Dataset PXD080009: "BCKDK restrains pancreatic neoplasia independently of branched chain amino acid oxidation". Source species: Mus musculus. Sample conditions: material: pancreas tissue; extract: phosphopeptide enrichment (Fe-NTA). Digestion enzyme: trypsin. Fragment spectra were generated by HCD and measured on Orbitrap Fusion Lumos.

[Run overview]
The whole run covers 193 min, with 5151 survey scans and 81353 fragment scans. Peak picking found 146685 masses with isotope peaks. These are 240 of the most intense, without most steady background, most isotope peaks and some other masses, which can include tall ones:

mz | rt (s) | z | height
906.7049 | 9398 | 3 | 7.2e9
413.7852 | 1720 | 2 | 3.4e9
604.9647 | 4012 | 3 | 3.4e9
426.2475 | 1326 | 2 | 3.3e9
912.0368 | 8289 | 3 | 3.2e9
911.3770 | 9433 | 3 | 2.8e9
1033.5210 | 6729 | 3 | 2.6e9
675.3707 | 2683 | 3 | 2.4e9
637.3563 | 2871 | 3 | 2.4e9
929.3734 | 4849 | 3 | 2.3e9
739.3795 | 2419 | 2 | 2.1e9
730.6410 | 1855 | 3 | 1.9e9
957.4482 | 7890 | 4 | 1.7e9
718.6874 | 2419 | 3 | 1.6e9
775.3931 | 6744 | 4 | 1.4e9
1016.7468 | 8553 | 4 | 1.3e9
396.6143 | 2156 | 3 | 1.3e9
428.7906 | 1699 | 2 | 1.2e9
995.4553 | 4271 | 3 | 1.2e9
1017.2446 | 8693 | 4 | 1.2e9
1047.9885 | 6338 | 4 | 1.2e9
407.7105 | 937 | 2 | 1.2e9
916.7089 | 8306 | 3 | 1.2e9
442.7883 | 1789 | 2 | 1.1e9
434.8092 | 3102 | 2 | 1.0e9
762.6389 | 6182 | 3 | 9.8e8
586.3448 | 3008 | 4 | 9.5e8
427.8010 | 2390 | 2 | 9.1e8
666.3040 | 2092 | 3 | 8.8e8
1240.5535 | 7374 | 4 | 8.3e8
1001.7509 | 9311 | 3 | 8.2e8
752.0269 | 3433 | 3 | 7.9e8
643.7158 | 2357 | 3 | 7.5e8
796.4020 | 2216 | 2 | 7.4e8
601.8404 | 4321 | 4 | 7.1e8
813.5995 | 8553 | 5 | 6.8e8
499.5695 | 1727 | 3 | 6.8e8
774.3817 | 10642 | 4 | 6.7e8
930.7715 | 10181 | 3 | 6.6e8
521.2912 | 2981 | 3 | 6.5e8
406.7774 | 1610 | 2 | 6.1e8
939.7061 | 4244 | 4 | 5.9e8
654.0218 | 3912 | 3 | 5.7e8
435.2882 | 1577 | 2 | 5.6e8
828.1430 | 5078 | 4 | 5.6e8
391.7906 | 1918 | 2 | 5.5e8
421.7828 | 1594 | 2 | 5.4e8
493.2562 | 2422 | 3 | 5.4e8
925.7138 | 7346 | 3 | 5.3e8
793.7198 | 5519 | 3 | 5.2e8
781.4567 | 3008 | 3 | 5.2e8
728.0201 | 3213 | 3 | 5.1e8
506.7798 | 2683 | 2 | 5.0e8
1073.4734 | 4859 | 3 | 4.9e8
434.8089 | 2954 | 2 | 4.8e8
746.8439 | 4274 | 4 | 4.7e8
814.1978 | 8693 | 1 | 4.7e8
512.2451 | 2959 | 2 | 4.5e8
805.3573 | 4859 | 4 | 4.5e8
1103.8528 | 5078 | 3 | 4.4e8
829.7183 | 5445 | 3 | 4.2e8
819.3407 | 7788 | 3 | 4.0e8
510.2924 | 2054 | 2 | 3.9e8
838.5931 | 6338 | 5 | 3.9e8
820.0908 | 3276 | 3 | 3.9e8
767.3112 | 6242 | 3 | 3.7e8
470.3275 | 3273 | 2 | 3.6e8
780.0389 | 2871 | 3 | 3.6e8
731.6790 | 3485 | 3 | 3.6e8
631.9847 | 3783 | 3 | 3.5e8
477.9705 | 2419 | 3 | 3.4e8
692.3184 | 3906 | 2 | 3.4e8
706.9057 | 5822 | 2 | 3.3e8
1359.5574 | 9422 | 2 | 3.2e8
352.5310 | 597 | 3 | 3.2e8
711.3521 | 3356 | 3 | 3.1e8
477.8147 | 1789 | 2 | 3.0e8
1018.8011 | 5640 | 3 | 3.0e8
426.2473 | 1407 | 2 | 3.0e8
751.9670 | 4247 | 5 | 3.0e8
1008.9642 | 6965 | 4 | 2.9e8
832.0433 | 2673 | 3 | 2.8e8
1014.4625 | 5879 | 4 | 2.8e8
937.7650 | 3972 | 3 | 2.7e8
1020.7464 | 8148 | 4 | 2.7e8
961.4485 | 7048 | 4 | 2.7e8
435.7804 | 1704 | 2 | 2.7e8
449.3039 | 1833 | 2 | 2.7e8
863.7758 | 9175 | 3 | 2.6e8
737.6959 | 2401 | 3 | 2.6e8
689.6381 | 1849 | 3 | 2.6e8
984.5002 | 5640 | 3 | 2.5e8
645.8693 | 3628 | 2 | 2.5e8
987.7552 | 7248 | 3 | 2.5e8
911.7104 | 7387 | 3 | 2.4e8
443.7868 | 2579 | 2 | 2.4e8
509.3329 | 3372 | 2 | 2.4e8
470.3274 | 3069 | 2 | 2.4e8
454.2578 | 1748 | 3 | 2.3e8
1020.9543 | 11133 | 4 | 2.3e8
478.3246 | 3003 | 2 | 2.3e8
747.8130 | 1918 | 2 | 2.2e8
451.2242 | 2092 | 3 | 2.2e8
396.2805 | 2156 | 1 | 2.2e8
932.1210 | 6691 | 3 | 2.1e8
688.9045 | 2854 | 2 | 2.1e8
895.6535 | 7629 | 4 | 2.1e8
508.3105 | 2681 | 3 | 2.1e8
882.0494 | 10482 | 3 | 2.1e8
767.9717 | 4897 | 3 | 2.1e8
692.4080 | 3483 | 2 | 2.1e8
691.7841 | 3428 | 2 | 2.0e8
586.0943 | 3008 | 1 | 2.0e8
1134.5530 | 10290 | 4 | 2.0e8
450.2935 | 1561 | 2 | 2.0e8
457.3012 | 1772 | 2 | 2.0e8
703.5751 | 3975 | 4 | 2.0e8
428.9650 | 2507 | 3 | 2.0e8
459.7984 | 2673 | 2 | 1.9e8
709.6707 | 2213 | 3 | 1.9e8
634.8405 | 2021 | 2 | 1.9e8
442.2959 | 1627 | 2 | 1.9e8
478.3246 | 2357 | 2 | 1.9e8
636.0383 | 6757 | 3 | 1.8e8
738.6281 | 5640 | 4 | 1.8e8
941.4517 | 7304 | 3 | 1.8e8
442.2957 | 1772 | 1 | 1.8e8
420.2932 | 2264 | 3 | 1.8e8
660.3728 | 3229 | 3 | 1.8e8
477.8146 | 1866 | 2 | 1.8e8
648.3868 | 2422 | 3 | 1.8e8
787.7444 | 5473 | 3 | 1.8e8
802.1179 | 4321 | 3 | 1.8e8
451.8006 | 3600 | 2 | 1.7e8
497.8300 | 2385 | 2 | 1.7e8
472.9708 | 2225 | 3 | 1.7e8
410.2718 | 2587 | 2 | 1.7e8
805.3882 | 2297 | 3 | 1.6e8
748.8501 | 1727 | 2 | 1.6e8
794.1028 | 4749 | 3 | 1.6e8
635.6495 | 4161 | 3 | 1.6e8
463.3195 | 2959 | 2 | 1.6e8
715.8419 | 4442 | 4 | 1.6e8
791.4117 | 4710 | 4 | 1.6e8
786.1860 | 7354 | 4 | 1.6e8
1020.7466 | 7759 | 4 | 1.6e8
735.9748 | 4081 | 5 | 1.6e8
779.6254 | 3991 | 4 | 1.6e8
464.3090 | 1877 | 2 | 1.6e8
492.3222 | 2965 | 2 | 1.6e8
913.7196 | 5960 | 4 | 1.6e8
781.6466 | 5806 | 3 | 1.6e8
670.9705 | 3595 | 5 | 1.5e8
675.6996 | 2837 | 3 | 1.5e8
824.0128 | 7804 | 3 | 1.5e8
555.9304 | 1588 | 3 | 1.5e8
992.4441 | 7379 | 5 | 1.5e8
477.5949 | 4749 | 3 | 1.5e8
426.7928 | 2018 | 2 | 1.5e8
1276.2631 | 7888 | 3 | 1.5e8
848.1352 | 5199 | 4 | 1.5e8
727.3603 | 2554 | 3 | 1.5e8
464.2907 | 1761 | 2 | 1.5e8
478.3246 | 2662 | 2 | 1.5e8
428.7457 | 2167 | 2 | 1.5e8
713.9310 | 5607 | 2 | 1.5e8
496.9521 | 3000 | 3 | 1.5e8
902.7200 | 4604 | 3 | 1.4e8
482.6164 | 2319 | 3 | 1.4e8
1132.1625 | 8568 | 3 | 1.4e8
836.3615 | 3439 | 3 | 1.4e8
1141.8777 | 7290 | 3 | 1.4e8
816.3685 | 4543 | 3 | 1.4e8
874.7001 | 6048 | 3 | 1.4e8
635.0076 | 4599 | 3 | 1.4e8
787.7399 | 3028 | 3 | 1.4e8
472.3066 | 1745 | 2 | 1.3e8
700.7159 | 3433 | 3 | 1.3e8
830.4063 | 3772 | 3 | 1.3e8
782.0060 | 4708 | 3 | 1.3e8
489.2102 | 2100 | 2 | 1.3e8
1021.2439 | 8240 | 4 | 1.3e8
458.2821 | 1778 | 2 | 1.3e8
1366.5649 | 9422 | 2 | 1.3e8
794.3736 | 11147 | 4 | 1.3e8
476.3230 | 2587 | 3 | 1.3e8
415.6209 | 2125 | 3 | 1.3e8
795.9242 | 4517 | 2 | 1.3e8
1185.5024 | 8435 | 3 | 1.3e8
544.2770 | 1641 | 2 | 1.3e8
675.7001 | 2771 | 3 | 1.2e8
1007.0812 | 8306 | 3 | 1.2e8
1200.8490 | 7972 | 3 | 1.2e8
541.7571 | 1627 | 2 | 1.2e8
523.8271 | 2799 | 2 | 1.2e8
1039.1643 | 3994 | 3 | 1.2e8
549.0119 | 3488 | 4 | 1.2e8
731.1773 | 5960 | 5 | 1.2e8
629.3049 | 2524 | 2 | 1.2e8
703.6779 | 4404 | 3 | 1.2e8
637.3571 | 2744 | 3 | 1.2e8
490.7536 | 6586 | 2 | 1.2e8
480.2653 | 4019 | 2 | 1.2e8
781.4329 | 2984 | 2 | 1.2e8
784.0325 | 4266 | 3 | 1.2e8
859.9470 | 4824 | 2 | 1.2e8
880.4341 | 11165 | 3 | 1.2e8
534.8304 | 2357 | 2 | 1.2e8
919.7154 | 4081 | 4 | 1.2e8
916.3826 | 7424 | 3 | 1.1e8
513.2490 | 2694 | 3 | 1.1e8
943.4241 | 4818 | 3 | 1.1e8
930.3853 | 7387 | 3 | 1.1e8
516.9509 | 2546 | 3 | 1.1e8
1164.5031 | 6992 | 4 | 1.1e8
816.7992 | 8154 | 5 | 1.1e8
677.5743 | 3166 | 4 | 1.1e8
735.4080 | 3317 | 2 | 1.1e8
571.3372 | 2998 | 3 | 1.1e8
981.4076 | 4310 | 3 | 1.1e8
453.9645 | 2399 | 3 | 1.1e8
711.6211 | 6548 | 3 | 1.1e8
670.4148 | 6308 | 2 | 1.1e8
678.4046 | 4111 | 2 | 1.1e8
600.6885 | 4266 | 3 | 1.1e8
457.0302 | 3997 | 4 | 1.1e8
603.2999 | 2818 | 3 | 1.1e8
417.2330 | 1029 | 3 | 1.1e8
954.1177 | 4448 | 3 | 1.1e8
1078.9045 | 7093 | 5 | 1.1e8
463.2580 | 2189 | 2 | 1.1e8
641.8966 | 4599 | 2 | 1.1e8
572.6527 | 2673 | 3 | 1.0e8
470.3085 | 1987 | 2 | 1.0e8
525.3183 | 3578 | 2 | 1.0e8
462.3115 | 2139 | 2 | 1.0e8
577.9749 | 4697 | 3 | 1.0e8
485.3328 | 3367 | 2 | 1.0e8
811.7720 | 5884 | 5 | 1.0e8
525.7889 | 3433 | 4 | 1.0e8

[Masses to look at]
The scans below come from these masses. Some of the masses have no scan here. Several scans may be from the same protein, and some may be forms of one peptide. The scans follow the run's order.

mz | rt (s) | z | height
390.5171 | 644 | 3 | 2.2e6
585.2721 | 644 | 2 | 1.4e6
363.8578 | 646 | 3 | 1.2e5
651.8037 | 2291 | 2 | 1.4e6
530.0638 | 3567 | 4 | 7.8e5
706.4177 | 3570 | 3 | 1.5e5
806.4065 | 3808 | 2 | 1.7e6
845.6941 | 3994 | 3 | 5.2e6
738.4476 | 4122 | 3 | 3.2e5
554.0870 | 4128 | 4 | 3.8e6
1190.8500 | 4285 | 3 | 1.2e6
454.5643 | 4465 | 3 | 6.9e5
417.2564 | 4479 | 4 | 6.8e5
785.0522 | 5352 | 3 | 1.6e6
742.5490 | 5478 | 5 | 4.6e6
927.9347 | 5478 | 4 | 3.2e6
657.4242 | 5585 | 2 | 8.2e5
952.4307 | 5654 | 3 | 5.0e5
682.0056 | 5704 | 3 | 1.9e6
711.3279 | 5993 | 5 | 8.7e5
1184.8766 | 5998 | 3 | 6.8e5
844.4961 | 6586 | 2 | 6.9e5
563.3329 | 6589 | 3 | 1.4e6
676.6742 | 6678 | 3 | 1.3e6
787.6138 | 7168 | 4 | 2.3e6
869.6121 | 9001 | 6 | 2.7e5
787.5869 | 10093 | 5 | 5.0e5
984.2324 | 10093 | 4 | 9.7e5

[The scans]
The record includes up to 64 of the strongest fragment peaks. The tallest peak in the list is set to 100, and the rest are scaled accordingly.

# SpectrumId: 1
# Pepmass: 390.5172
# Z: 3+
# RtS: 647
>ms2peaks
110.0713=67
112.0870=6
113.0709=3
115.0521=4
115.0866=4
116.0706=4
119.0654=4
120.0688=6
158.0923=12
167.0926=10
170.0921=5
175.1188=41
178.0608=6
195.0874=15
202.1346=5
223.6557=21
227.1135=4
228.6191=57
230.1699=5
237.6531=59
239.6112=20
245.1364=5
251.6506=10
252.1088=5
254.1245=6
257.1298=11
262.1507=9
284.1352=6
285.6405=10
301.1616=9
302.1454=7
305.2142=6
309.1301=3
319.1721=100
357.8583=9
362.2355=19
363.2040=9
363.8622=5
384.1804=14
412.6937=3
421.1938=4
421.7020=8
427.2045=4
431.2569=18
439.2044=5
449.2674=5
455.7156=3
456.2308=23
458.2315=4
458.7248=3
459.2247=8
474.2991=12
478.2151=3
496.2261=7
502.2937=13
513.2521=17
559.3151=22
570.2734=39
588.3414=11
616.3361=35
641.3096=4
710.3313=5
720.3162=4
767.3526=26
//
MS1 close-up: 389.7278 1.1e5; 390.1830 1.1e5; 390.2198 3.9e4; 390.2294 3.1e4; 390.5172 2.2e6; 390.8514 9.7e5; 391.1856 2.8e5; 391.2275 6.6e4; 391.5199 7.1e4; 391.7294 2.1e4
Possible sequences:
1. [+304.2071]-GS[+79.9663]AGGHGSR	confident
Fragment annotation:
  175.1188 y1
  262.1507 y2
  319.1721 y3
  456.2308 y4
  228.6191 y4++
  513.2521 y5
  257.1298 y5++
  570.2734 y6
  285.6405 y6++
  641.3096 y7
  362.2355 b1
  158.0923 y1-NH3
  301.1616 y3-H2O
  302.1454 y3-NH3
  439.2044 y4-NH3
  496.2261 y5-NH3
  710.3313 y8-H3PO4
  431.2569 b2-H3PO4
  502.2937 b3-H3PO4
  559.3151 b4-H3PO4
  616.3361 b5-H3PO4
  357.8583 precursor-H3PO4+++
  167.0926 int GH-CO
  195.0874 int GH
  252.1088 int GGH
  309.1301 int GGHG
  110.0713 immonium H
  112.0870 immonium R-NH3
  305.2142 whole tag

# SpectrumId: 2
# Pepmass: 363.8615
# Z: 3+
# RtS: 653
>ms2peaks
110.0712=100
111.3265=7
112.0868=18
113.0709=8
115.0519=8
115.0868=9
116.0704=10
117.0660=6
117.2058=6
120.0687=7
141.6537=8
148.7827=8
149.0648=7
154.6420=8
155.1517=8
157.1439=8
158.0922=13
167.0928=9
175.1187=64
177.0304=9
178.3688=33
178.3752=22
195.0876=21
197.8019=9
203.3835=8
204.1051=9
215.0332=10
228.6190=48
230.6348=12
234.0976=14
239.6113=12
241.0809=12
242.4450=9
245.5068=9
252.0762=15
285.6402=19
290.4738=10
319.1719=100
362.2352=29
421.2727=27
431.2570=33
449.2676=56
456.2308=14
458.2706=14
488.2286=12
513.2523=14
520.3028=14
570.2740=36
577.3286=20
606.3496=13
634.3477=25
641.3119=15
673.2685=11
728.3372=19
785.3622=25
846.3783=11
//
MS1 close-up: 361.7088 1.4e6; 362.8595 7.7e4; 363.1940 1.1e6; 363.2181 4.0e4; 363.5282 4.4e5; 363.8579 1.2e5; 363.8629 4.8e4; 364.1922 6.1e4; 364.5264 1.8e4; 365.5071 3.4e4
Relative to scan 1, the neutral mass is about 79.97 Da lighter. Shared peaks include scan 1's y1, y3, y4, y4++, y5, y6, y6++ and y7.
Possible sequences:
1. [+304.2071]-GSAGGHGSR	confident
Fragment annotation:
  175.1187 y1
  319.1719 y3
  456.2308 y4
  228.6190 y4++
  513.2523 y5
  570.2740 y6
  285.6402 y6++
  641.3119 y7
  728.3372 y8
  362.2352 b1
  449.2676 b2
  520.3028 b3
  577.3286 b4
  634.3477 b5
  158.0922 y1-NH3
  431.2570 b2-H2O
  421.2727 a2
  606.3496 a5
  167.0928 int GH-CO
  195.0876 int GH
  110.0712 immonium H
  112.0868 immonium R-NH3

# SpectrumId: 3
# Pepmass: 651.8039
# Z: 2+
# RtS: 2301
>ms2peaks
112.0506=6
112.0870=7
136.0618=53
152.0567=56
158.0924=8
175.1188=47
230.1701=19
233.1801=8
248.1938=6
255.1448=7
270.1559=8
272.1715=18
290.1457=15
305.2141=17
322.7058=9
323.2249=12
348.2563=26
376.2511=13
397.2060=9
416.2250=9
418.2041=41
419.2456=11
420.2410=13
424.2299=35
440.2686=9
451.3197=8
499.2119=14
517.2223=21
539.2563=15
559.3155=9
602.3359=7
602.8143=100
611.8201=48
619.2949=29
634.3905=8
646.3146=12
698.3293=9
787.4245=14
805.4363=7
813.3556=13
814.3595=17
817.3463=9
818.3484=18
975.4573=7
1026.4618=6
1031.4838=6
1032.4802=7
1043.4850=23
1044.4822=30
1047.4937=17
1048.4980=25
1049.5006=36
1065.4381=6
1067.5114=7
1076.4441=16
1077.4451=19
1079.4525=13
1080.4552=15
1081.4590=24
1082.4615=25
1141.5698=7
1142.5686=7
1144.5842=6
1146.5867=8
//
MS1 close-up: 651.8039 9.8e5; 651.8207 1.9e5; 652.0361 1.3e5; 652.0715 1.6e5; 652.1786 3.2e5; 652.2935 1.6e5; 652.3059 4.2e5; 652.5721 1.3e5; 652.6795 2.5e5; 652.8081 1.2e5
Possible sequences:
1. [+304.2071]-ANS[+79.9663]LDNER	tentative
Fragment annotation:
  175.1188 y1
  418.2041 y3
  646.3146 y5
  376.2511 b1
  158.0924 y1-NH3
  559.3155 b3-H3PO4
  787.4245 b5-H3PO4
  348.2563 a1
  602.8143 precursor-H3PO4++
  112.0870 immonium R-NH3
  305.2141 whole tag

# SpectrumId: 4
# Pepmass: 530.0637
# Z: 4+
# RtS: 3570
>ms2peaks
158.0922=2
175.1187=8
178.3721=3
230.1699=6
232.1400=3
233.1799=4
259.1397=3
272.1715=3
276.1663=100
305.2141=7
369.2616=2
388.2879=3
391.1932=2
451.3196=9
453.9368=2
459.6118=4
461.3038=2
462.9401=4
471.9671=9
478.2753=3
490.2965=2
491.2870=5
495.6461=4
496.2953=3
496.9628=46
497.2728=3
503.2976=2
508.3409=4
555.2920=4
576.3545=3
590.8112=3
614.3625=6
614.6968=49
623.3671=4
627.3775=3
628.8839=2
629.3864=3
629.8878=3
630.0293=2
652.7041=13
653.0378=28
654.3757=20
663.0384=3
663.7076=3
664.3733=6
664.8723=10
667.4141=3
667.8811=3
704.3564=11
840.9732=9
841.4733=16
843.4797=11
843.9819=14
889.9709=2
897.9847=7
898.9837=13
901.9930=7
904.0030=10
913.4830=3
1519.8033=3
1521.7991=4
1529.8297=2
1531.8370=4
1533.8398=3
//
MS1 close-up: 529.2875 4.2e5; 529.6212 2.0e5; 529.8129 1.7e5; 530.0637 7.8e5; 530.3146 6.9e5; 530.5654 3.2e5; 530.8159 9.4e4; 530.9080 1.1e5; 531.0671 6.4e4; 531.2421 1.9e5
Possible sequences:
1. [+304.2071]-K[+304.2071]K[+304.2071]EDALEDTR	confident
Fragment annotation:
  175.1187 y1
  276.1663 y2
  391.1932 y3
  704.3564 y6
  369.2616 b1++
  471.9671 b4+++
  495.6461 b5+++
  576.3545 b7+++
  614.6968 b8+++
  158.0922 y1-NH3
  259.1397 y2-NH3
  305.2141 whole tag

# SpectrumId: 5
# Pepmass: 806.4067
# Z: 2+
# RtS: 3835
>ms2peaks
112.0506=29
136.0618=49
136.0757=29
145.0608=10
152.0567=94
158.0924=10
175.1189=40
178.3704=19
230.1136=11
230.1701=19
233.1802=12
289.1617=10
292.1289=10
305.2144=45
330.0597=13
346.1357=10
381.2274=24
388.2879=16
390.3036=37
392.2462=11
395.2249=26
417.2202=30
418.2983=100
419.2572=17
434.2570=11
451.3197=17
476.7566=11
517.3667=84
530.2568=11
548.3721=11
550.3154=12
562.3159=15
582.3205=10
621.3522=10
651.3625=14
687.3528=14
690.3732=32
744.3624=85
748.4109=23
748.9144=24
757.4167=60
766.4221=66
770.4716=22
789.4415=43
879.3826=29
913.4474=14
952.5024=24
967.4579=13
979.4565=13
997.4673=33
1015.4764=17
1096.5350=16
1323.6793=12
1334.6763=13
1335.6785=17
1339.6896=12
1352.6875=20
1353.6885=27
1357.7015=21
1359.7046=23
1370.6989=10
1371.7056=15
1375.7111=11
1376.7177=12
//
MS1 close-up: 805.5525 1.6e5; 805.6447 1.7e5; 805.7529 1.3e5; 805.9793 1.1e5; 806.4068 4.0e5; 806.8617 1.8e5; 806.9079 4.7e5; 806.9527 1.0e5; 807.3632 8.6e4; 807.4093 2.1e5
Possible sequences:
1. [+304.2071]-IVPSS[+79.9663]PTEQGGR	fairly confident
2. [+304.2071]-IVPS[+79.9663]SPTEQGGR	doubtful
Fragment annotation, assuming the first:
  175.1189 y1
  289.1617 y3
  417.2202 y4
  744.3624 y7
  418.2983 b1
  517.3667 b2
  158.0924 y1-NH3
  997.4673 y10-H3PO4
  1096.5350 y11-H3PO4
  770.4716 b5-H3PO4
  390.3036 a1
  757.4167 precursor-H3PO4++
  305.2144 whole tag

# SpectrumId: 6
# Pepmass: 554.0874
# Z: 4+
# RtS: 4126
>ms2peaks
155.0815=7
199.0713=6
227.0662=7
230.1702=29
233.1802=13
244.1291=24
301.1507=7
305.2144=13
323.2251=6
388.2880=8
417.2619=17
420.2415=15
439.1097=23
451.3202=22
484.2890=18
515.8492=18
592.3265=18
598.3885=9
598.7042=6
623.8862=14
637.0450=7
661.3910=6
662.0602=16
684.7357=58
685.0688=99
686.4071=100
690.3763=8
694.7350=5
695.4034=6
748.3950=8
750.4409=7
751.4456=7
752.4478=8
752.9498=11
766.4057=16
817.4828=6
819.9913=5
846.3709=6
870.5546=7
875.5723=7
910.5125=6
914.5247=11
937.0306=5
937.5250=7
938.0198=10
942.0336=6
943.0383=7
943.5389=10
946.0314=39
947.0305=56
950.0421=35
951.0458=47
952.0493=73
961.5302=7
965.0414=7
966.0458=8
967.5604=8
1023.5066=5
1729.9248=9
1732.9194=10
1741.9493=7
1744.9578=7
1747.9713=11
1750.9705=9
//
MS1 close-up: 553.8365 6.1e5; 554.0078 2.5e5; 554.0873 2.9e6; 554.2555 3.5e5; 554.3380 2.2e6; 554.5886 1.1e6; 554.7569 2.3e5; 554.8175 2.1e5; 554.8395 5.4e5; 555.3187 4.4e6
Possible sequences:
1. [+304.2071]-DK[+304.2071]DTDK[+304.2071]FK[+304.2071]	fairly confident
Fragment annotation:
  451.3202 y1
  598.3885 y2
  515.8492 y3++
  623.8862 y5++
  598.7042 y7+++
  420.2415 b1
  484.2890 b3++
  592.3265 b5++
  305.2144 whole tag

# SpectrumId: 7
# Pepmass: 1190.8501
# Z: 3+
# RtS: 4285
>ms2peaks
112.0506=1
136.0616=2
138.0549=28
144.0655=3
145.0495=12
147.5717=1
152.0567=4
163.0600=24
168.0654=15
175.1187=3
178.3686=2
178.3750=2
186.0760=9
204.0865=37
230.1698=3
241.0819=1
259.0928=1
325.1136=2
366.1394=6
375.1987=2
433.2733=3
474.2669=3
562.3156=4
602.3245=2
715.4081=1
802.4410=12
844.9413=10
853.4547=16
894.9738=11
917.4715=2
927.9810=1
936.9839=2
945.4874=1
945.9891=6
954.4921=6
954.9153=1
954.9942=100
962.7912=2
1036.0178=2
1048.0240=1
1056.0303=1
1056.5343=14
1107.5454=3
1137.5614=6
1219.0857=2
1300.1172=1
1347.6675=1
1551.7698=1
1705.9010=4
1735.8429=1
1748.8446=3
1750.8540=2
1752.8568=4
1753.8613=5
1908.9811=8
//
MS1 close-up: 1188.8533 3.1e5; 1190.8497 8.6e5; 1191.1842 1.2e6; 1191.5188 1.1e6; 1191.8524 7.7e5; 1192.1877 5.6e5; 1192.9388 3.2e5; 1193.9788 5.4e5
Possible sequences:
1. [+304.2071]-QELN[+1864.6342]DSLQVAER	fairly confident
Fragment annotation:
  175.1187 y1
  375.1987 y3
  474.2669 y4
  602.3245 y5
  715.4081 y6
  802.4410 y7
  917.4715 y8
  433.2733 b1
  562.3156 b2
  138.0549 oxonium HexNAc fragment
  144.0655 oxonium HexNAc fragment
  168.0654 oxonium HexNAc-2H2O
  186.0760 oxonium HexNAc-H2O
  204.0865 oxonium HexNAc
  366.1394 oxonium HexHexNAc
  853.4547 Y0++
  954.9942 Y1++
  1056.5343 Y2++
  1137.5614 Y3++
  1705.9010 Y0
  1908.9811 Y1

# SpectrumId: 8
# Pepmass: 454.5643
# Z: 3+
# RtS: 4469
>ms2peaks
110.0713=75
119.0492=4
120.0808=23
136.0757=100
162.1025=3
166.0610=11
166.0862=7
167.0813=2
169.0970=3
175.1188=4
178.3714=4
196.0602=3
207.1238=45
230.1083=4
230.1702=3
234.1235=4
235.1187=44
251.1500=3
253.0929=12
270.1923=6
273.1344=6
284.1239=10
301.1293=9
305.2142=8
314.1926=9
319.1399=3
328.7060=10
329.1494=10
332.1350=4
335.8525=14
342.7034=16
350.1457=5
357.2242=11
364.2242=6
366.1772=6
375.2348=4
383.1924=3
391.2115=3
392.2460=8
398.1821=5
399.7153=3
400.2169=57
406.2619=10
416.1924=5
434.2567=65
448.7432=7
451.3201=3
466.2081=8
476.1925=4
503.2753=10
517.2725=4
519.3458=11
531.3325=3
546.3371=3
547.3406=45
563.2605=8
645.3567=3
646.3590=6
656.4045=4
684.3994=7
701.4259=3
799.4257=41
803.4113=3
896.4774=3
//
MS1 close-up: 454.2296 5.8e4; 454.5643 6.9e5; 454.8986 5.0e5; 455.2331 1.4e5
Possible sequences:
1. [+304.2071]-ELHDPHYF	confident
Fragment annotation:
  166.0862 y1
  329.1494 y2
  466.2081 y3
  563.2605 y4
  434.2567 b1
  547.3406 b2
  684.3994 b3
  342.7034 b3++
  799.4257 b4
  400.2169 b4++
  896.4774 b5
  448.7432 b5++
  517.2725 b6++
  391.2115 b4-H2O++
  406.2619 a1
  519.3458 a2
  656.4045 a3
  207.1238 int PH-CO
  235.1187 int PH
  251.1500 int LH
  253.0929 int HD
  273.1344 int HY-CO
  301.1293 int HY
  350.1457 int HDP
  366.1772 int LHD
  398.1821 int PHY
  110.0713 immonium H
  120.0808 immonium F
  136.0757 immonium Y
  305.2142 whole tag

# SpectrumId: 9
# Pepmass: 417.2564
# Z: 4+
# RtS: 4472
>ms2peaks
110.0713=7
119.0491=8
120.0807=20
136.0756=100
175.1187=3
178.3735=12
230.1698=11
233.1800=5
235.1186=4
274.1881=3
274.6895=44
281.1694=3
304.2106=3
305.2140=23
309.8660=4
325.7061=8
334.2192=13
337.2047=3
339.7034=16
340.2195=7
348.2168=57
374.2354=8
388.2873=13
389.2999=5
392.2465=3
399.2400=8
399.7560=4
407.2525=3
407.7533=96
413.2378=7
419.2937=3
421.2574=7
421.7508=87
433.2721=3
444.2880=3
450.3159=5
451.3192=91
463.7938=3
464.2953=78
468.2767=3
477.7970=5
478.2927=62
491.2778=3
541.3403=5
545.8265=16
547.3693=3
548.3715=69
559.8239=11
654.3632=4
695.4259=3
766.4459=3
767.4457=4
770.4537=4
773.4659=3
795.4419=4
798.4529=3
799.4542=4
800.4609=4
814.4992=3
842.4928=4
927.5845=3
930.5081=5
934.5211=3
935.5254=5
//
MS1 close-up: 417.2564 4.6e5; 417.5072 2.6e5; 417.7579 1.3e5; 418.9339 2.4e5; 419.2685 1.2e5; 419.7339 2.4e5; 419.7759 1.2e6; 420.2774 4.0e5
Possible sequences:
1. [+304.2071]-RPHFLYPK[+304.2071]	fairly confident
Fragment annotation:
  451.3192 y1
  548.3715 y2
  274.6895 y2++
  695.4259 b3
  348.2168 b3++
  842.4928 b4
  421.7508 b4++
  478.2927 b5++
  559.8239 b6++
  541.3403 b2-NH3
  339.7034 b3-NH3++
  413.2378 b4-NH3++
  814.4992 a4
  235.1186 int PH
  110.0713 immonium H
  120.0807 immonium F
  136.0756 immonium Y
  305.2140 whole tag

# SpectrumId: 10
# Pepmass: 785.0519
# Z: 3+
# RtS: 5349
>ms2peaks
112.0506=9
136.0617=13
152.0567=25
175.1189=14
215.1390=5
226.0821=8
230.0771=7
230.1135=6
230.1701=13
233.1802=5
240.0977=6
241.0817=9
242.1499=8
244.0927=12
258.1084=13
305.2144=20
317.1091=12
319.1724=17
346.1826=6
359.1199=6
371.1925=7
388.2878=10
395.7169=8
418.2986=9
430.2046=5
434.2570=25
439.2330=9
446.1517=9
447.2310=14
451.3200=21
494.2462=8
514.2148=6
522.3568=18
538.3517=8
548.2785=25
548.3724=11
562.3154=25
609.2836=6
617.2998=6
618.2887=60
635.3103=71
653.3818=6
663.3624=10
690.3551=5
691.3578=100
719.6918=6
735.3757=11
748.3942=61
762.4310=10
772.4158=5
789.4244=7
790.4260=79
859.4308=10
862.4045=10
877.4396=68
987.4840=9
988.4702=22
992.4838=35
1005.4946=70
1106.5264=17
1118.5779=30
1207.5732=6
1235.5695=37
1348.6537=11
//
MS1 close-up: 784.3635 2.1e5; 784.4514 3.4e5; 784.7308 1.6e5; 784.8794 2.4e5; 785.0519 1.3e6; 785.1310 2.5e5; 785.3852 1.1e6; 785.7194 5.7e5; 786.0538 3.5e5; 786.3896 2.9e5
Possible sequences:
1. [+304.2071]-EQEVSDNELQELSTQGSR	confident
Fragment annotation:
  175.1189 y1
  319.1724 y3
  447.2310 y4
  548.2785 y5
  635.3103 y6
  748.3942 y7
  877.4396 y8
  1005.4946 y9
  1118.5779 y10
  434.2570 b1
  562.3154 b2
  691.3578 b3
  790.4260 b4
  992.4838 b6
  1106.5264 b7
  1235.5695 b8
  1348.6537 b9
  430.2046 y4-NH3
  617.2998 y6-H2O
  618.2887 y6-NH3
  859.4308 y8-H2O
  987.4840 y9-H2O
  988.4702 y9-NH3
  494.2462 y9-H2O++
  772.4158 b4-H2O
  663.3624 a3
  762.4310 a4
  1207.5732 a8
  226.0821 int NE-H2O
  230.0771 int DN
  230.1135 int TQ
  240.0977 int QE-H2O
  242.1499 int LQ
  244.0927 int NE
  258.1084 int QE
  317.1091 int SDN
  359.1199 int DNE
  371.1925 int ELQ
  446.1517 int SDNE
  305.2144 whole tag

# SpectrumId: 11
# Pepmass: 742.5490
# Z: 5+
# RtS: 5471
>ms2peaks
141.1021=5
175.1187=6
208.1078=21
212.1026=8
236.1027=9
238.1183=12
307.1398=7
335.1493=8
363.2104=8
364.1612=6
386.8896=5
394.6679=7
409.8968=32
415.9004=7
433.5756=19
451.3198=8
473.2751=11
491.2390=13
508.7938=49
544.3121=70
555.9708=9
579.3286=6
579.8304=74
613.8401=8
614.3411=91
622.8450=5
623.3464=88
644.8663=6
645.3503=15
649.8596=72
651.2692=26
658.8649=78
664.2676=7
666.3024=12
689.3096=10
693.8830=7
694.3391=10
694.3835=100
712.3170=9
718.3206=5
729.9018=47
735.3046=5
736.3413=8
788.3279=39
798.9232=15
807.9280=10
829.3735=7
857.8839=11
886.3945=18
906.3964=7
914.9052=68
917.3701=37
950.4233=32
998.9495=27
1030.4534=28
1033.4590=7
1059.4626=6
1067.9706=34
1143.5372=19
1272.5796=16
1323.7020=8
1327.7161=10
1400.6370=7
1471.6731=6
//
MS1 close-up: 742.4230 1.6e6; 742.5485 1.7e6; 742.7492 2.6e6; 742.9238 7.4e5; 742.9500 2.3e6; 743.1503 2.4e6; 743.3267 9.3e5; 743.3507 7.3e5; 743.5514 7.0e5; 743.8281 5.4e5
Possible sequences:
1. [+304.2071]-RPAASSAAAASAAASS[+79.9663]PAGGGGEAQELLEHC[+57.0215]GVC[+57.0215]R	fairly confident
Fragment annotation:
  175.1187 y1
  335.1493 y2
  491.2390 y4
  651.2692 y5
  788.3279 y6
  394.6679 y6++
  917.3701 y7
  1030.4534 y8
  1143.5372 y9
  1272.5796 y10
  1400.6370 y11
  1471.6731 y12
  736.3413 y12++
  829.3735 y14++
  857.8839 y15++
  886.3945 y16++
  914.9052 y17++
  950.4233 y18++
  998.9495 y19++
  666.3024 y19+++
  473.2751 b7++
  508.7938 b8++
  544.3121 b9++
  579.8304 b10++
  623.3464 b11++
  658.8649 b12++
  694.3835 b13++
  729.9018 b14++
  906.3964 y17-NH3++
  1033.4590 y20-H3PO4++
  614.3411 b11-H2O++
  649.8596 b12-H2O++
  807.9280 b16-H3PO4++

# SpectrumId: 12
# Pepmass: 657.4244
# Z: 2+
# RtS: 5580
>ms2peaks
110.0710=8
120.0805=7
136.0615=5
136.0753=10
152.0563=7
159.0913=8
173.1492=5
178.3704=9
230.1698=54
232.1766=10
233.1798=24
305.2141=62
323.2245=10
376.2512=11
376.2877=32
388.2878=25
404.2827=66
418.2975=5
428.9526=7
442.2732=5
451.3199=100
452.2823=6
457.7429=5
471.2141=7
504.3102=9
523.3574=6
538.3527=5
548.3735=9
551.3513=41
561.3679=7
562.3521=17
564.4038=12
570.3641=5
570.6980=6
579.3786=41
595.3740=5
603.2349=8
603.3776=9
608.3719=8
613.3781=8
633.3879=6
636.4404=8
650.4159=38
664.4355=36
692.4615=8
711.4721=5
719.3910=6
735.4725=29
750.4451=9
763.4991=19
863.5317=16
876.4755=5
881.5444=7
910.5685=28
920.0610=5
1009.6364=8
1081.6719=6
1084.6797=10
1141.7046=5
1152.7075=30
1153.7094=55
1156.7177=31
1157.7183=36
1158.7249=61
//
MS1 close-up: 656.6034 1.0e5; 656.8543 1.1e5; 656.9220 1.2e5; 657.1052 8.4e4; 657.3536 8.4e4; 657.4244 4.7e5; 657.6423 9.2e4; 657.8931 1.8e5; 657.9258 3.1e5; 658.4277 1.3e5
Possible sequences: no peptide assigned

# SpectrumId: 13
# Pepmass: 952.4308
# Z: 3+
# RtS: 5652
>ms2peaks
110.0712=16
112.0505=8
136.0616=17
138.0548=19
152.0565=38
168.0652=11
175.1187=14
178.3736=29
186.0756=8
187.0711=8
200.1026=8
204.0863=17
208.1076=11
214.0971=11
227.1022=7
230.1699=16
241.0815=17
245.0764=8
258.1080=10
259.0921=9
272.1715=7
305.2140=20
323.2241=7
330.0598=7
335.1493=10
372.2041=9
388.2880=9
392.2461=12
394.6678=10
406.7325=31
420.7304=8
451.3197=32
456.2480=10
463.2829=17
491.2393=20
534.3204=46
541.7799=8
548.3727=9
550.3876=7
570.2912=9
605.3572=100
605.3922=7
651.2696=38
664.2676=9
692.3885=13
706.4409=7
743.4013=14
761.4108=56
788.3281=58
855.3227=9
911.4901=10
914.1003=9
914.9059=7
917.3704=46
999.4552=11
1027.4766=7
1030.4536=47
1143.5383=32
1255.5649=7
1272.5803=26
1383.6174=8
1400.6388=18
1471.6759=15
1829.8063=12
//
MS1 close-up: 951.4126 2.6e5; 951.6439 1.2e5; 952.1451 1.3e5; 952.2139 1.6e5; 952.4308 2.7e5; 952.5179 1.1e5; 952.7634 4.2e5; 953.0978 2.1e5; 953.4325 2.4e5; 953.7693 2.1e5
Relative to scan 11, this peptide measures about 853.44 Da lighter. The peaks in common include that scan's y6++, y7, y8, y9, y10, y11, y12 and y17++.
Possible sequences:
1. [+304.2071]-SAAASS[+79.9663]PAGGGGEAQELLEHC[+57.0215]GVC[+57.0215]R	confident
Fragment annotation:
  175.1187 y1
  335.1493 y2
  491.2393 y4
  651.2696 y5
  788.3281 y6
  394.6678 y6++
  917.3704 y7
  1030.4536 y8
  1143.5383 y9
  1272.5803 y10
  1400.6388 y11
  1471.6759 y12
  914.9059 y17++
  392.2461 b1
  463.2829 b2
  534.3204 b3
  605.3572 b4
  692.3885 b5
  1027.4766 b8
  1255.5649 b12
  1383.6174 y11-NH3
  761.4108 b6-H3PO4
  187.0711 int GE
  200.1026 int AQ
  258.1080 int QE
  110.0712 immonium H
  305.2140 whole tag

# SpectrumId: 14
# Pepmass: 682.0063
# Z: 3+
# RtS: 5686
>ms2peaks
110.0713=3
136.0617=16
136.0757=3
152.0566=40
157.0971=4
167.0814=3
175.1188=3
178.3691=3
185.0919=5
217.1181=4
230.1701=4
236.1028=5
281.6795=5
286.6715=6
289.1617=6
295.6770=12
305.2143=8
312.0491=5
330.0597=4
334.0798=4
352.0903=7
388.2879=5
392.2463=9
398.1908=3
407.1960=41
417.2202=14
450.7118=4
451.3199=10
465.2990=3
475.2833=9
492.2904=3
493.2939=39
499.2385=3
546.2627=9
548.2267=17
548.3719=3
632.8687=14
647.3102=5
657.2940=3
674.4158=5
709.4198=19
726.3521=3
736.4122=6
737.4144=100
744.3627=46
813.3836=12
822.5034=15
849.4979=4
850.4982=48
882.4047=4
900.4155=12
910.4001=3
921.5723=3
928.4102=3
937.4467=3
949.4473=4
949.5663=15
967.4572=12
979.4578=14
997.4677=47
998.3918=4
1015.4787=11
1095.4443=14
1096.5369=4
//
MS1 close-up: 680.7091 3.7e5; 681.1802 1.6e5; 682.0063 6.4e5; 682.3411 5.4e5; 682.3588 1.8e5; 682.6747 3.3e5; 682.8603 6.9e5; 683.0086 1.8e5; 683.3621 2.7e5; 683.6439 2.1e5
Against scan 5, the neutral mass is about 432.20 Da heavier. Recurring here: that scan's y1, y3, y4 and y7. Moved by the same mass: that scan's b1 to 850.4982 (b5 here), b2 to 949.5663 (b6 here).
Possible sequences:
1. [+304.2071]-STPFIVPSS[+79.9663]PTEQGGR	confident
Fragment annotation:
  175.1188 y1
  289.1617 y3
  417.2202 y4
  546.2627 y5
  647.3102 y6
  744.3627 y7
  998.3918 y9
  1095.4443 y10
  548.2267 y10++
  392.2463 b1
  493.2939 b2
  737.4144 b4
  850.4982 b5
  949.5663 b6
  726.3521 y7-H2O
  813.3836 y8-H3PO4
  407.1960 y8-H3PO4++
  900.4155 y9-H3PO4
  450.7118 y9-H3PO4++
  997.4677 y10-H3PO4
  499.2385 y10-H3PO4++
  1096.5369 y11-H3PO4
  475.2833 b2-H2O
  465.2990 a2
  709.4198 a4
  822.5034 a5
  921.5723 a6
  157.0971 int PS-CO
  167.0814 int PS-H2O
  185.0919 int PS
  334.0798 int PSS[+79.9663]-H2O
  352.0903 int PSS[+79.9663]
  305.2143 whole tag

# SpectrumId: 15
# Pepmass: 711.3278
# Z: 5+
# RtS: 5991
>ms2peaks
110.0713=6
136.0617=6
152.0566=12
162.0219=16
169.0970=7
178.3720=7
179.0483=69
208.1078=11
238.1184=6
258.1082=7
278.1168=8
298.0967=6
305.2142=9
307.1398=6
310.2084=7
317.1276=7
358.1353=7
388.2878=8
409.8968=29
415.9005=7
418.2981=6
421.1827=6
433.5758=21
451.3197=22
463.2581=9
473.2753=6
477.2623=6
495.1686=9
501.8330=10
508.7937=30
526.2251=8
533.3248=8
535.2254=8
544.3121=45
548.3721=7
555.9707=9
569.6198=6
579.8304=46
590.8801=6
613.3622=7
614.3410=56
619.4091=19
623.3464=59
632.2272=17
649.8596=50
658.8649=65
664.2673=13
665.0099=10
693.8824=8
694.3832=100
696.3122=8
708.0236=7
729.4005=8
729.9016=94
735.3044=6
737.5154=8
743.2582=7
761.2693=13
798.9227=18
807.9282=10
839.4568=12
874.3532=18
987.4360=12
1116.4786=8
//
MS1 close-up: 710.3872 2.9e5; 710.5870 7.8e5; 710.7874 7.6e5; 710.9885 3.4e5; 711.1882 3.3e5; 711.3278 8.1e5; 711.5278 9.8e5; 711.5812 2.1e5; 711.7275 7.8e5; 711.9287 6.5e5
Relative to scan 11, this peptide measures about 156.11 Da lighter. Shared peaks include scan 11's b7++, b8++, b9++, b10++, b11++, b12++, b13++ and b14++. Moved by the same mass: that scan's y2 to 179.0483 (y1 here), y5 to 495.1686 (y4 here), y6 to 632.2272 (y5 here), y7 to 761.2693 (y6 here), y8 to 874.3532 (y7 here).
Possible sequences:
1. [+304.2071]-RPAASSAAAASAAASS[+79.9663]PAGGGGEAQELLEHC[+57.0215]GVC[+57.0215]	fairly confident
2. [+304.2071]-RPAASSAAAASAAAS[+79.9663]SPAGGGGEAQELLEHC[+57.0215]GVC[+57.0215]	doubtful
Fragment annotation, assuming the first:
  179.0483 y1
  278.1168 y2
  495.1686 y4
  632.2272 y5
  761.2693 y6
  874.3532 y7
  987.4360 y8
  1116.4786 y9
  473.2753 b7++
  508.7937 b8++
  544.3121 b9++
  579.8304 b10++
  623.3464 b11++
  658.8649 b12++
  694.3832 b13++
  729.9016 b14++
  317.1276 y3-H2O
  743.2582 y6-H2O
  614.3410 b11-H2O++
  649.8596 b12-H2O++
  807.9282 b16-H3PO4++
  169.0970 int PA
  258.1082 int QE
  298.0967 int HC[+57.0215]
  110.0713 immonium H
  305.2142 whole tag

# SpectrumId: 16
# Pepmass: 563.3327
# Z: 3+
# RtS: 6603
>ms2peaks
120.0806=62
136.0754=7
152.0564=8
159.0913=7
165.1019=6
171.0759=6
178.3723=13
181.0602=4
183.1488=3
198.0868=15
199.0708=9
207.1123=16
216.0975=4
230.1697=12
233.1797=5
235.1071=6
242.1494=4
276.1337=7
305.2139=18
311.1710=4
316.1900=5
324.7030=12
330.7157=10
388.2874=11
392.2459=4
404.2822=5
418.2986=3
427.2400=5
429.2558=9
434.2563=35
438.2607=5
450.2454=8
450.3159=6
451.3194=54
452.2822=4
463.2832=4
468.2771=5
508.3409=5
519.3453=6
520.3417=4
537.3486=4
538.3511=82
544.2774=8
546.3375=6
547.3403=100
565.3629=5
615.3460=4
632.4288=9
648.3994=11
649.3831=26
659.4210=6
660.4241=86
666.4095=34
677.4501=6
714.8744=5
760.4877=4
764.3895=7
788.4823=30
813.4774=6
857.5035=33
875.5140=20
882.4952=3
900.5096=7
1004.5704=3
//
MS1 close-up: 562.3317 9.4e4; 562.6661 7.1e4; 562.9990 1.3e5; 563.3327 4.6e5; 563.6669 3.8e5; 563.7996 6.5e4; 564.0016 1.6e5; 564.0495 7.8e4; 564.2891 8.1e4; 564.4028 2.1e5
Possible sequences:
1. [+304.2071]-ELLQSFQSK[+304.2071]	confident
Fragment annotation:
  451.3194 y1
  538.3511 y2
  666.4095 y3
  813.4774 y4
  900.5096 y5
  434.2563 b1
  547.3403 b2
  660.4241 b3
  788.4823 b4
  875.5140 b5
  520.3417 y2-H2O
  648.3994 y3-H2O
  649.3831 y3-NH3
  324.7030 y3-H2O++
  882.4952 y5-H2O
  857.5035 b5-H2O
  1004.5704 b6-H2O
  519.3453 a2
  632.4288 a3
  760.4877 a4
  198.0868 int QS-H2O
  207.1123 int SF-CO
  216.0975 int QS
  235.1071 int SF
  242.1494 int LQ
  276.1337 int FQ
  120.0806 immonium F
  305.2139 whole tag

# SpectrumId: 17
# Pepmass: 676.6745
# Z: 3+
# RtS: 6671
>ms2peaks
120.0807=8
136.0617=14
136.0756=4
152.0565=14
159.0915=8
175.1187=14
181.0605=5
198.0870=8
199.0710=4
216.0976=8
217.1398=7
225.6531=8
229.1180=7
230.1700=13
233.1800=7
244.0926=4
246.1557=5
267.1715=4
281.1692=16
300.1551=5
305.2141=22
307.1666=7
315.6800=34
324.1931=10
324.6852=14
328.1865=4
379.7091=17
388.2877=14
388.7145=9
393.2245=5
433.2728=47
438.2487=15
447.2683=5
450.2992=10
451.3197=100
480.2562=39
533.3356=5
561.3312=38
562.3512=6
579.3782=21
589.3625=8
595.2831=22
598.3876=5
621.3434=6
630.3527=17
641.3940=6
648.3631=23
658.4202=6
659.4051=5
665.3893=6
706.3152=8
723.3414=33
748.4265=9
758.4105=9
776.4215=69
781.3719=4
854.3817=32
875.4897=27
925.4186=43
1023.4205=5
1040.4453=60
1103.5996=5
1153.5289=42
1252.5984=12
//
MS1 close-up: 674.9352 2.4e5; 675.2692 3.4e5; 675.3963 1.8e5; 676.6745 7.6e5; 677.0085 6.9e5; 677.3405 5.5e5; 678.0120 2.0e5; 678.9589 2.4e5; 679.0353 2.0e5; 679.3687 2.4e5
Possible sequences:
1. [+304.2071]-QQSQVLDAMQDSFAR	confident
Fragment annotation:
  175.1187 y1
  246.1557 y2
  393.2245 y3
  480.2562 y4
  595.2831 y5
  723.3414 y6
  854.3817 y7
  925.4186 y8
  1040.4453 y9
  1153.5289 y10
  1252.5984 y11
  433.2728 b1
  561.3312 b2
  648.3631 b3
  776.4215 b4
  875.4897 b5
  1103.5996 b7
  706.3152 y6-NH3
  1023.4205 y9-NH3
  630.3527 b3-H2O
  758.4105 b4-H2O
  533.3356 a2
  748.4265 a4
  198.0870 int QS-H2O
  216.0976 int QS
  229.1180 int LD
  244.0926 int QD
  300.1551 int LDA
  328.1865 int VLD
  120.0807 immonium F
  305.2141 whole tag

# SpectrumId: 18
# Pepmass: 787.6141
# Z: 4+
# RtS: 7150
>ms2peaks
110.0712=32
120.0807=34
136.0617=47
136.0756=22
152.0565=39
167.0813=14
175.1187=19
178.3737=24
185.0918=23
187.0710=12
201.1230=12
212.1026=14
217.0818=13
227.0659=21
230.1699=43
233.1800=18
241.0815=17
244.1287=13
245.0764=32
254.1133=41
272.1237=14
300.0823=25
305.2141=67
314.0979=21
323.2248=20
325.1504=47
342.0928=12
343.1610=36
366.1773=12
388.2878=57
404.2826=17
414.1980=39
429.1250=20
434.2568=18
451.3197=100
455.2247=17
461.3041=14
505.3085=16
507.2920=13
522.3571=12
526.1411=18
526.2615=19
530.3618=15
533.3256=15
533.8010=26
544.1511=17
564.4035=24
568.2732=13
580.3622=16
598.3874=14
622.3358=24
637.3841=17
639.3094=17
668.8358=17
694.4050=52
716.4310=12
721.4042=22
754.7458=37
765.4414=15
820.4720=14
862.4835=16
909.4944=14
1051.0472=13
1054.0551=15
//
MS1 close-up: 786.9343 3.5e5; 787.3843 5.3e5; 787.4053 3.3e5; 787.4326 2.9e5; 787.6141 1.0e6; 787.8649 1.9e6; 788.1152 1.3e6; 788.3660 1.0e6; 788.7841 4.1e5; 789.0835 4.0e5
Possible sequences:
1. [+42.0106]-AASAAAT[+79.9663]AAASAATAASAASGSPGSGEGSAGGEK[+304.2071]	tentative
2. [+42.0106]-AASAAATAAAS[+79.9663]AATAASAASGSPGSGEGSAGGEK[+304.2071]	doubtful
3. [+42.0106]-AASAAATAAASAATAASAASGS[+79.9663]PGSGEGSAGGEK[+304.2071]	doubtful
4. [+42.0106]-AASAAATAAASAATAAS[+79.9663]AASGSPGSGEGSAGGEK[+304.2071]	doubtful
Fragment annotation, assuming the first:
  451.3197 y1
  580.3622 y2
  637.3841 y3
  694.4050 y4
  765.4414 y5
  909.4944 y7
  668.8358 y12++
  185.0918 b2
  272.1237 b3
  343.1610 b4
  414.1980 b5
  167.0813 b2-H2O
  254.1133 b3-H2O
  325.1504 b4-H2O
  568.2732 b7-H3PO4
  639.3094 b8-H3PO4
  244.1287 a3
  305.2141 whole tag

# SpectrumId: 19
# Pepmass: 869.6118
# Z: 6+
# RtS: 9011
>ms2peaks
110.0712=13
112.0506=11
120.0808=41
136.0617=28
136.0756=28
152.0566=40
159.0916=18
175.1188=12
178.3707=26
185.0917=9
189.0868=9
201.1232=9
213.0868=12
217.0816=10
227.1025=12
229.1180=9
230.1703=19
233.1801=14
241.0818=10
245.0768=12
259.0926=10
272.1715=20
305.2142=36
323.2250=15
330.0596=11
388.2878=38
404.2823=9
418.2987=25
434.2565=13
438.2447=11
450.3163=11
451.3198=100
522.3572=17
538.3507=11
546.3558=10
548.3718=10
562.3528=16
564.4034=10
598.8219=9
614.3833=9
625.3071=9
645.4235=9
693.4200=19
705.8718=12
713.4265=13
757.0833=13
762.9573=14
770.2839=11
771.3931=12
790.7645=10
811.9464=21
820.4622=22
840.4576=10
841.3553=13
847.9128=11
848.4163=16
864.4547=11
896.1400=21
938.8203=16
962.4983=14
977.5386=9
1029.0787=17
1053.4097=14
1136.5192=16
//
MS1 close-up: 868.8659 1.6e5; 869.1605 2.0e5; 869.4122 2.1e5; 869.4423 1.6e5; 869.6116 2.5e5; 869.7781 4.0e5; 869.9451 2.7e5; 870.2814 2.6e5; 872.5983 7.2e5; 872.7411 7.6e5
Possible sequences:
1. [+304.2071]-LQVLDQELEHK[+304.2071]DPDTWEEATSEDSSVVIVDVK[+304.2071]EPS[+79.9663]PR	fairly confident
Fragment annotation:
  175.1188 y1
  272.1715 y2
  598.8219 y7++
  705.8718 y9++
  811.9464 y11++
  418.2987 b1
  546.3558 b2
  645.4235 b3
  1029.0787 b12++
  757.0833 b14+++
  790.7645 b15+++
  938.8203 b18+++
  962.4983 b19+++
  438.2447 y4-H3PO4
  713.4265 y10-H3PO4++
  762.9573 y11-H3PO4++
  110.0712 immonium H
  159.0916 immonium W
  305.2142 whole tag

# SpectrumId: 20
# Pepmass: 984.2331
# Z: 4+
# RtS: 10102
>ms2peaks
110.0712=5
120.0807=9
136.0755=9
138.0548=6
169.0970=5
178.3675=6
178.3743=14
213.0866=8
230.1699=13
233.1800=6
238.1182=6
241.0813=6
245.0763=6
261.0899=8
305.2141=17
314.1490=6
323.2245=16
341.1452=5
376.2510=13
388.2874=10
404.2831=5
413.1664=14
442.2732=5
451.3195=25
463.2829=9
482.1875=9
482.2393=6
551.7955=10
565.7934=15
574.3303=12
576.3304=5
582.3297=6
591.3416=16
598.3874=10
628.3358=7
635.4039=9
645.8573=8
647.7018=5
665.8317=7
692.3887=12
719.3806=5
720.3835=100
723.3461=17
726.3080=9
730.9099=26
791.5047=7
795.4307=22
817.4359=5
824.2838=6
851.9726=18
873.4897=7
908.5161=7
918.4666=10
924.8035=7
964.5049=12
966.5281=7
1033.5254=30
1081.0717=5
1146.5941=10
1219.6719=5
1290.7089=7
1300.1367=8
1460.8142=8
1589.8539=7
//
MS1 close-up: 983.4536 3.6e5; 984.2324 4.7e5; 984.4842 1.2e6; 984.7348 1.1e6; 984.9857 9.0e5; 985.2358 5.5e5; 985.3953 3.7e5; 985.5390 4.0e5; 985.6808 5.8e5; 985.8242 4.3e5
Possible sequences:
1. [+304.2071]-ASQEPFS[+79.9663]PAEDVMETDLLEGLAANQDRPSK[+304.2071]	confident
Fragment annotation:
  451.3195 y1
  635.4039 y3
  791.5047 y4
  1219.6719 y8
  1290.7089 y9
  645.8573 y9++
  1460.8142 y11
  730.9099 y11++
  1589.8539 y12
  795.4307 y12++
  851.9726 y13++
  908.5161 y14++
  1081.0717 y17++
  1146.5941 y18++
  376.2510 b1
  463.2829 b2
  591.3416 b3
  720.3835 b4
  817.4359 b5
  964.5049 b6
  1033.5254 b7-H3PO4
  692.3887 a4
  169.0970 int PA
  245.0763 int ED
  261.0899 int ME
  413.1664 int PAED
  120.0807 immonium F
  305.2141 whole tag

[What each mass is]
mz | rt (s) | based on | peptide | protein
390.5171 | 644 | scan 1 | [+304.2071]-GS[+79.9663]AGGHGSR | Eif4h
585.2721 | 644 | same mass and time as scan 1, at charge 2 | [+304.2071]-GS[+79.9663]AGGHGSR | Eif4h
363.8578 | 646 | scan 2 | [+304.2071]-GSAGGHGSR | Eif4h
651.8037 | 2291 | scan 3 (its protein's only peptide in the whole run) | [+304.2071]-ANS[+79.9663]LDNER (uncertain) | Pacs2, if the peptide is right (rests on one peptide)
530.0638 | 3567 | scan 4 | [+304.2071]-K[+304.2071]K[+304.2071]EDALEDTR | Clu
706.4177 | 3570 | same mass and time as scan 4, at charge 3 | [+304.2071]-K[+304.2071]K[+304.2071]EDALEDTR | Clu
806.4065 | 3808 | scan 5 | [+304.2071]-IVPSS[+79.9663]PTEQGGR (site uncertain) | Tp53bp1
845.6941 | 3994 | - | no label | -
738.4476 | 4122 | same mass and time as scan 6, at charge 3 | [+304.2071]-DK[+304.2071]DTDK[+304.2071]FK[+304.2071] | Eif4h
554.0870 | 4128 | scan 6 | [+304.2071]-DK[+304.2071]DTDK[+304.2071]FK[+304.2071] | Eif4h
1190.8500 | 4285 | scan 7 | [+304.2071]-QELN[+1864.6342]DSLQVAER | Clu
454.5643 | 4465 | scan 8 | [+304.2071]-ELHDPHYF | Clu
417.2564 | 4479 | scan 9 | [+304.2071]-RPHFLYPK[+304.2071] | Clu
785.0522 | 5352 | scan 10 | [+304.2071]-EQEVSDNELQELSTQGSR | Clu
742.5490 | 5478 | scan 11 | [+304.2071]-RPAASSAAAASAAASS[+79.9663]PAGGGGEAQELLEHC[+57.0215]GVC[+57.0215]R | Trim28
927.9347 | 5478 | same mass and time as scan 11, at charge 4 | [+304.2071]-RPAASSAAAASAAASS[+79.9663]PAGGGGEAQELLEHC[+57.0215]GVC[+57.0215]R | Trim28
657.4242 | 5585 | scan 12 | no label | -
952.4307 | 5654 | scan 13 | [+304.2071]-SAAASS[+79.9663]PAGGGGEAQELLEHC[+57.0215]GVC[+57.0215]R | Trim28
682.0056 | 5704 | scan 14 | [+304.2071]-STPFIVPSS[+79.9663]PTEQGGR | Tp53bp1
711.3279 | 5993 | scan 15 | [+304.2071]-RPAASSAAAASAAASS[+79.9663]PAGGGGEAQELLEHC[+57.0215]GVC[+57.0215] (site uncertain) | Trim28
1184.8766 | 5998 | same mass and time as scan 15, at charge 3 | [+304.2071]-RPAASSAAAASAAASS[+79.9663]PAGGGGEAQELLEHC[+57.0215]GVC[+57.0215] (site uncertain) | Trim28
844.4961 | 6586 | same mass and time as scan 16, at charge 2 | [+304.2071]-ELLQSFQSK[+304.2071] | Clu
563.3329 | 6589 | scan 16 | [+304.2071]-ELLQSFQSK[+304.2071] | Clu
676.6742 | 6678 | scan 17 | [+304.2071]-QQSQVLDAMQDSFAR | Clu
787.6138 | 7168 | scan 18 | [+42.0106]-AASAAAT[+79.9663]AAASAATAASAASGSPGSGEGSAGGEK[+304.2071] (only a guess) | Trim28, if the peptide is right
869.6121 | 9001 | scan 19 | [+304.2071]-LQVLDQELEHK[+304.2071]DPDTWEEATSEDSSVVIVDVK[+304.2071]EPS[+79.9663]PR | Tp53bp1
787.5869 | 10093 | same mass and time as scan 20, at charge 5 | [+304.2071]-ASQEPFS[+79.9663]PAEDVMETDLLEGLAANQDRPSK[+304.2071] | Tp53bp1
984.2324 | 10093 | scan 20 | [+304.2071]-ASQEPFS[+79.9663]PAEDVMETDLLEGLAANQDRPSK[+304.2071] | Tp53bp1

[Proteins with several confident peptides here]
- Scans 1, 2 and 6: 2 peptides of Eukaryotic translation initiation factor 4H (Eif4h, Q9WUK2). These scans cover residues 23-31 and 75-82 of its 248 residues.
- Scans 4, 7, 8, 9, 10, 16 and 17: 7 peptides of Clusterin (Clu, Q06890). These scans cover residues 22-39, 79-88, 167-181, 198-205, 214-221, 324-335 and 342-350 of its 448 residues.
- Scans 5, 14, 19 and 20: 4 peptides of TP53-binding protein 1 (Tp53bp1, P70399). These scans cover residues 374-389, 723-759 and 1109-1138 of its 1969 residues.
- Scans 11, 13 and 15: 3 peptides of Transcription intermediary factor 1-beta (Trim28, Q62318). These scans cover residues 36-70 of its 834 residues. Scan 18 may belong here too.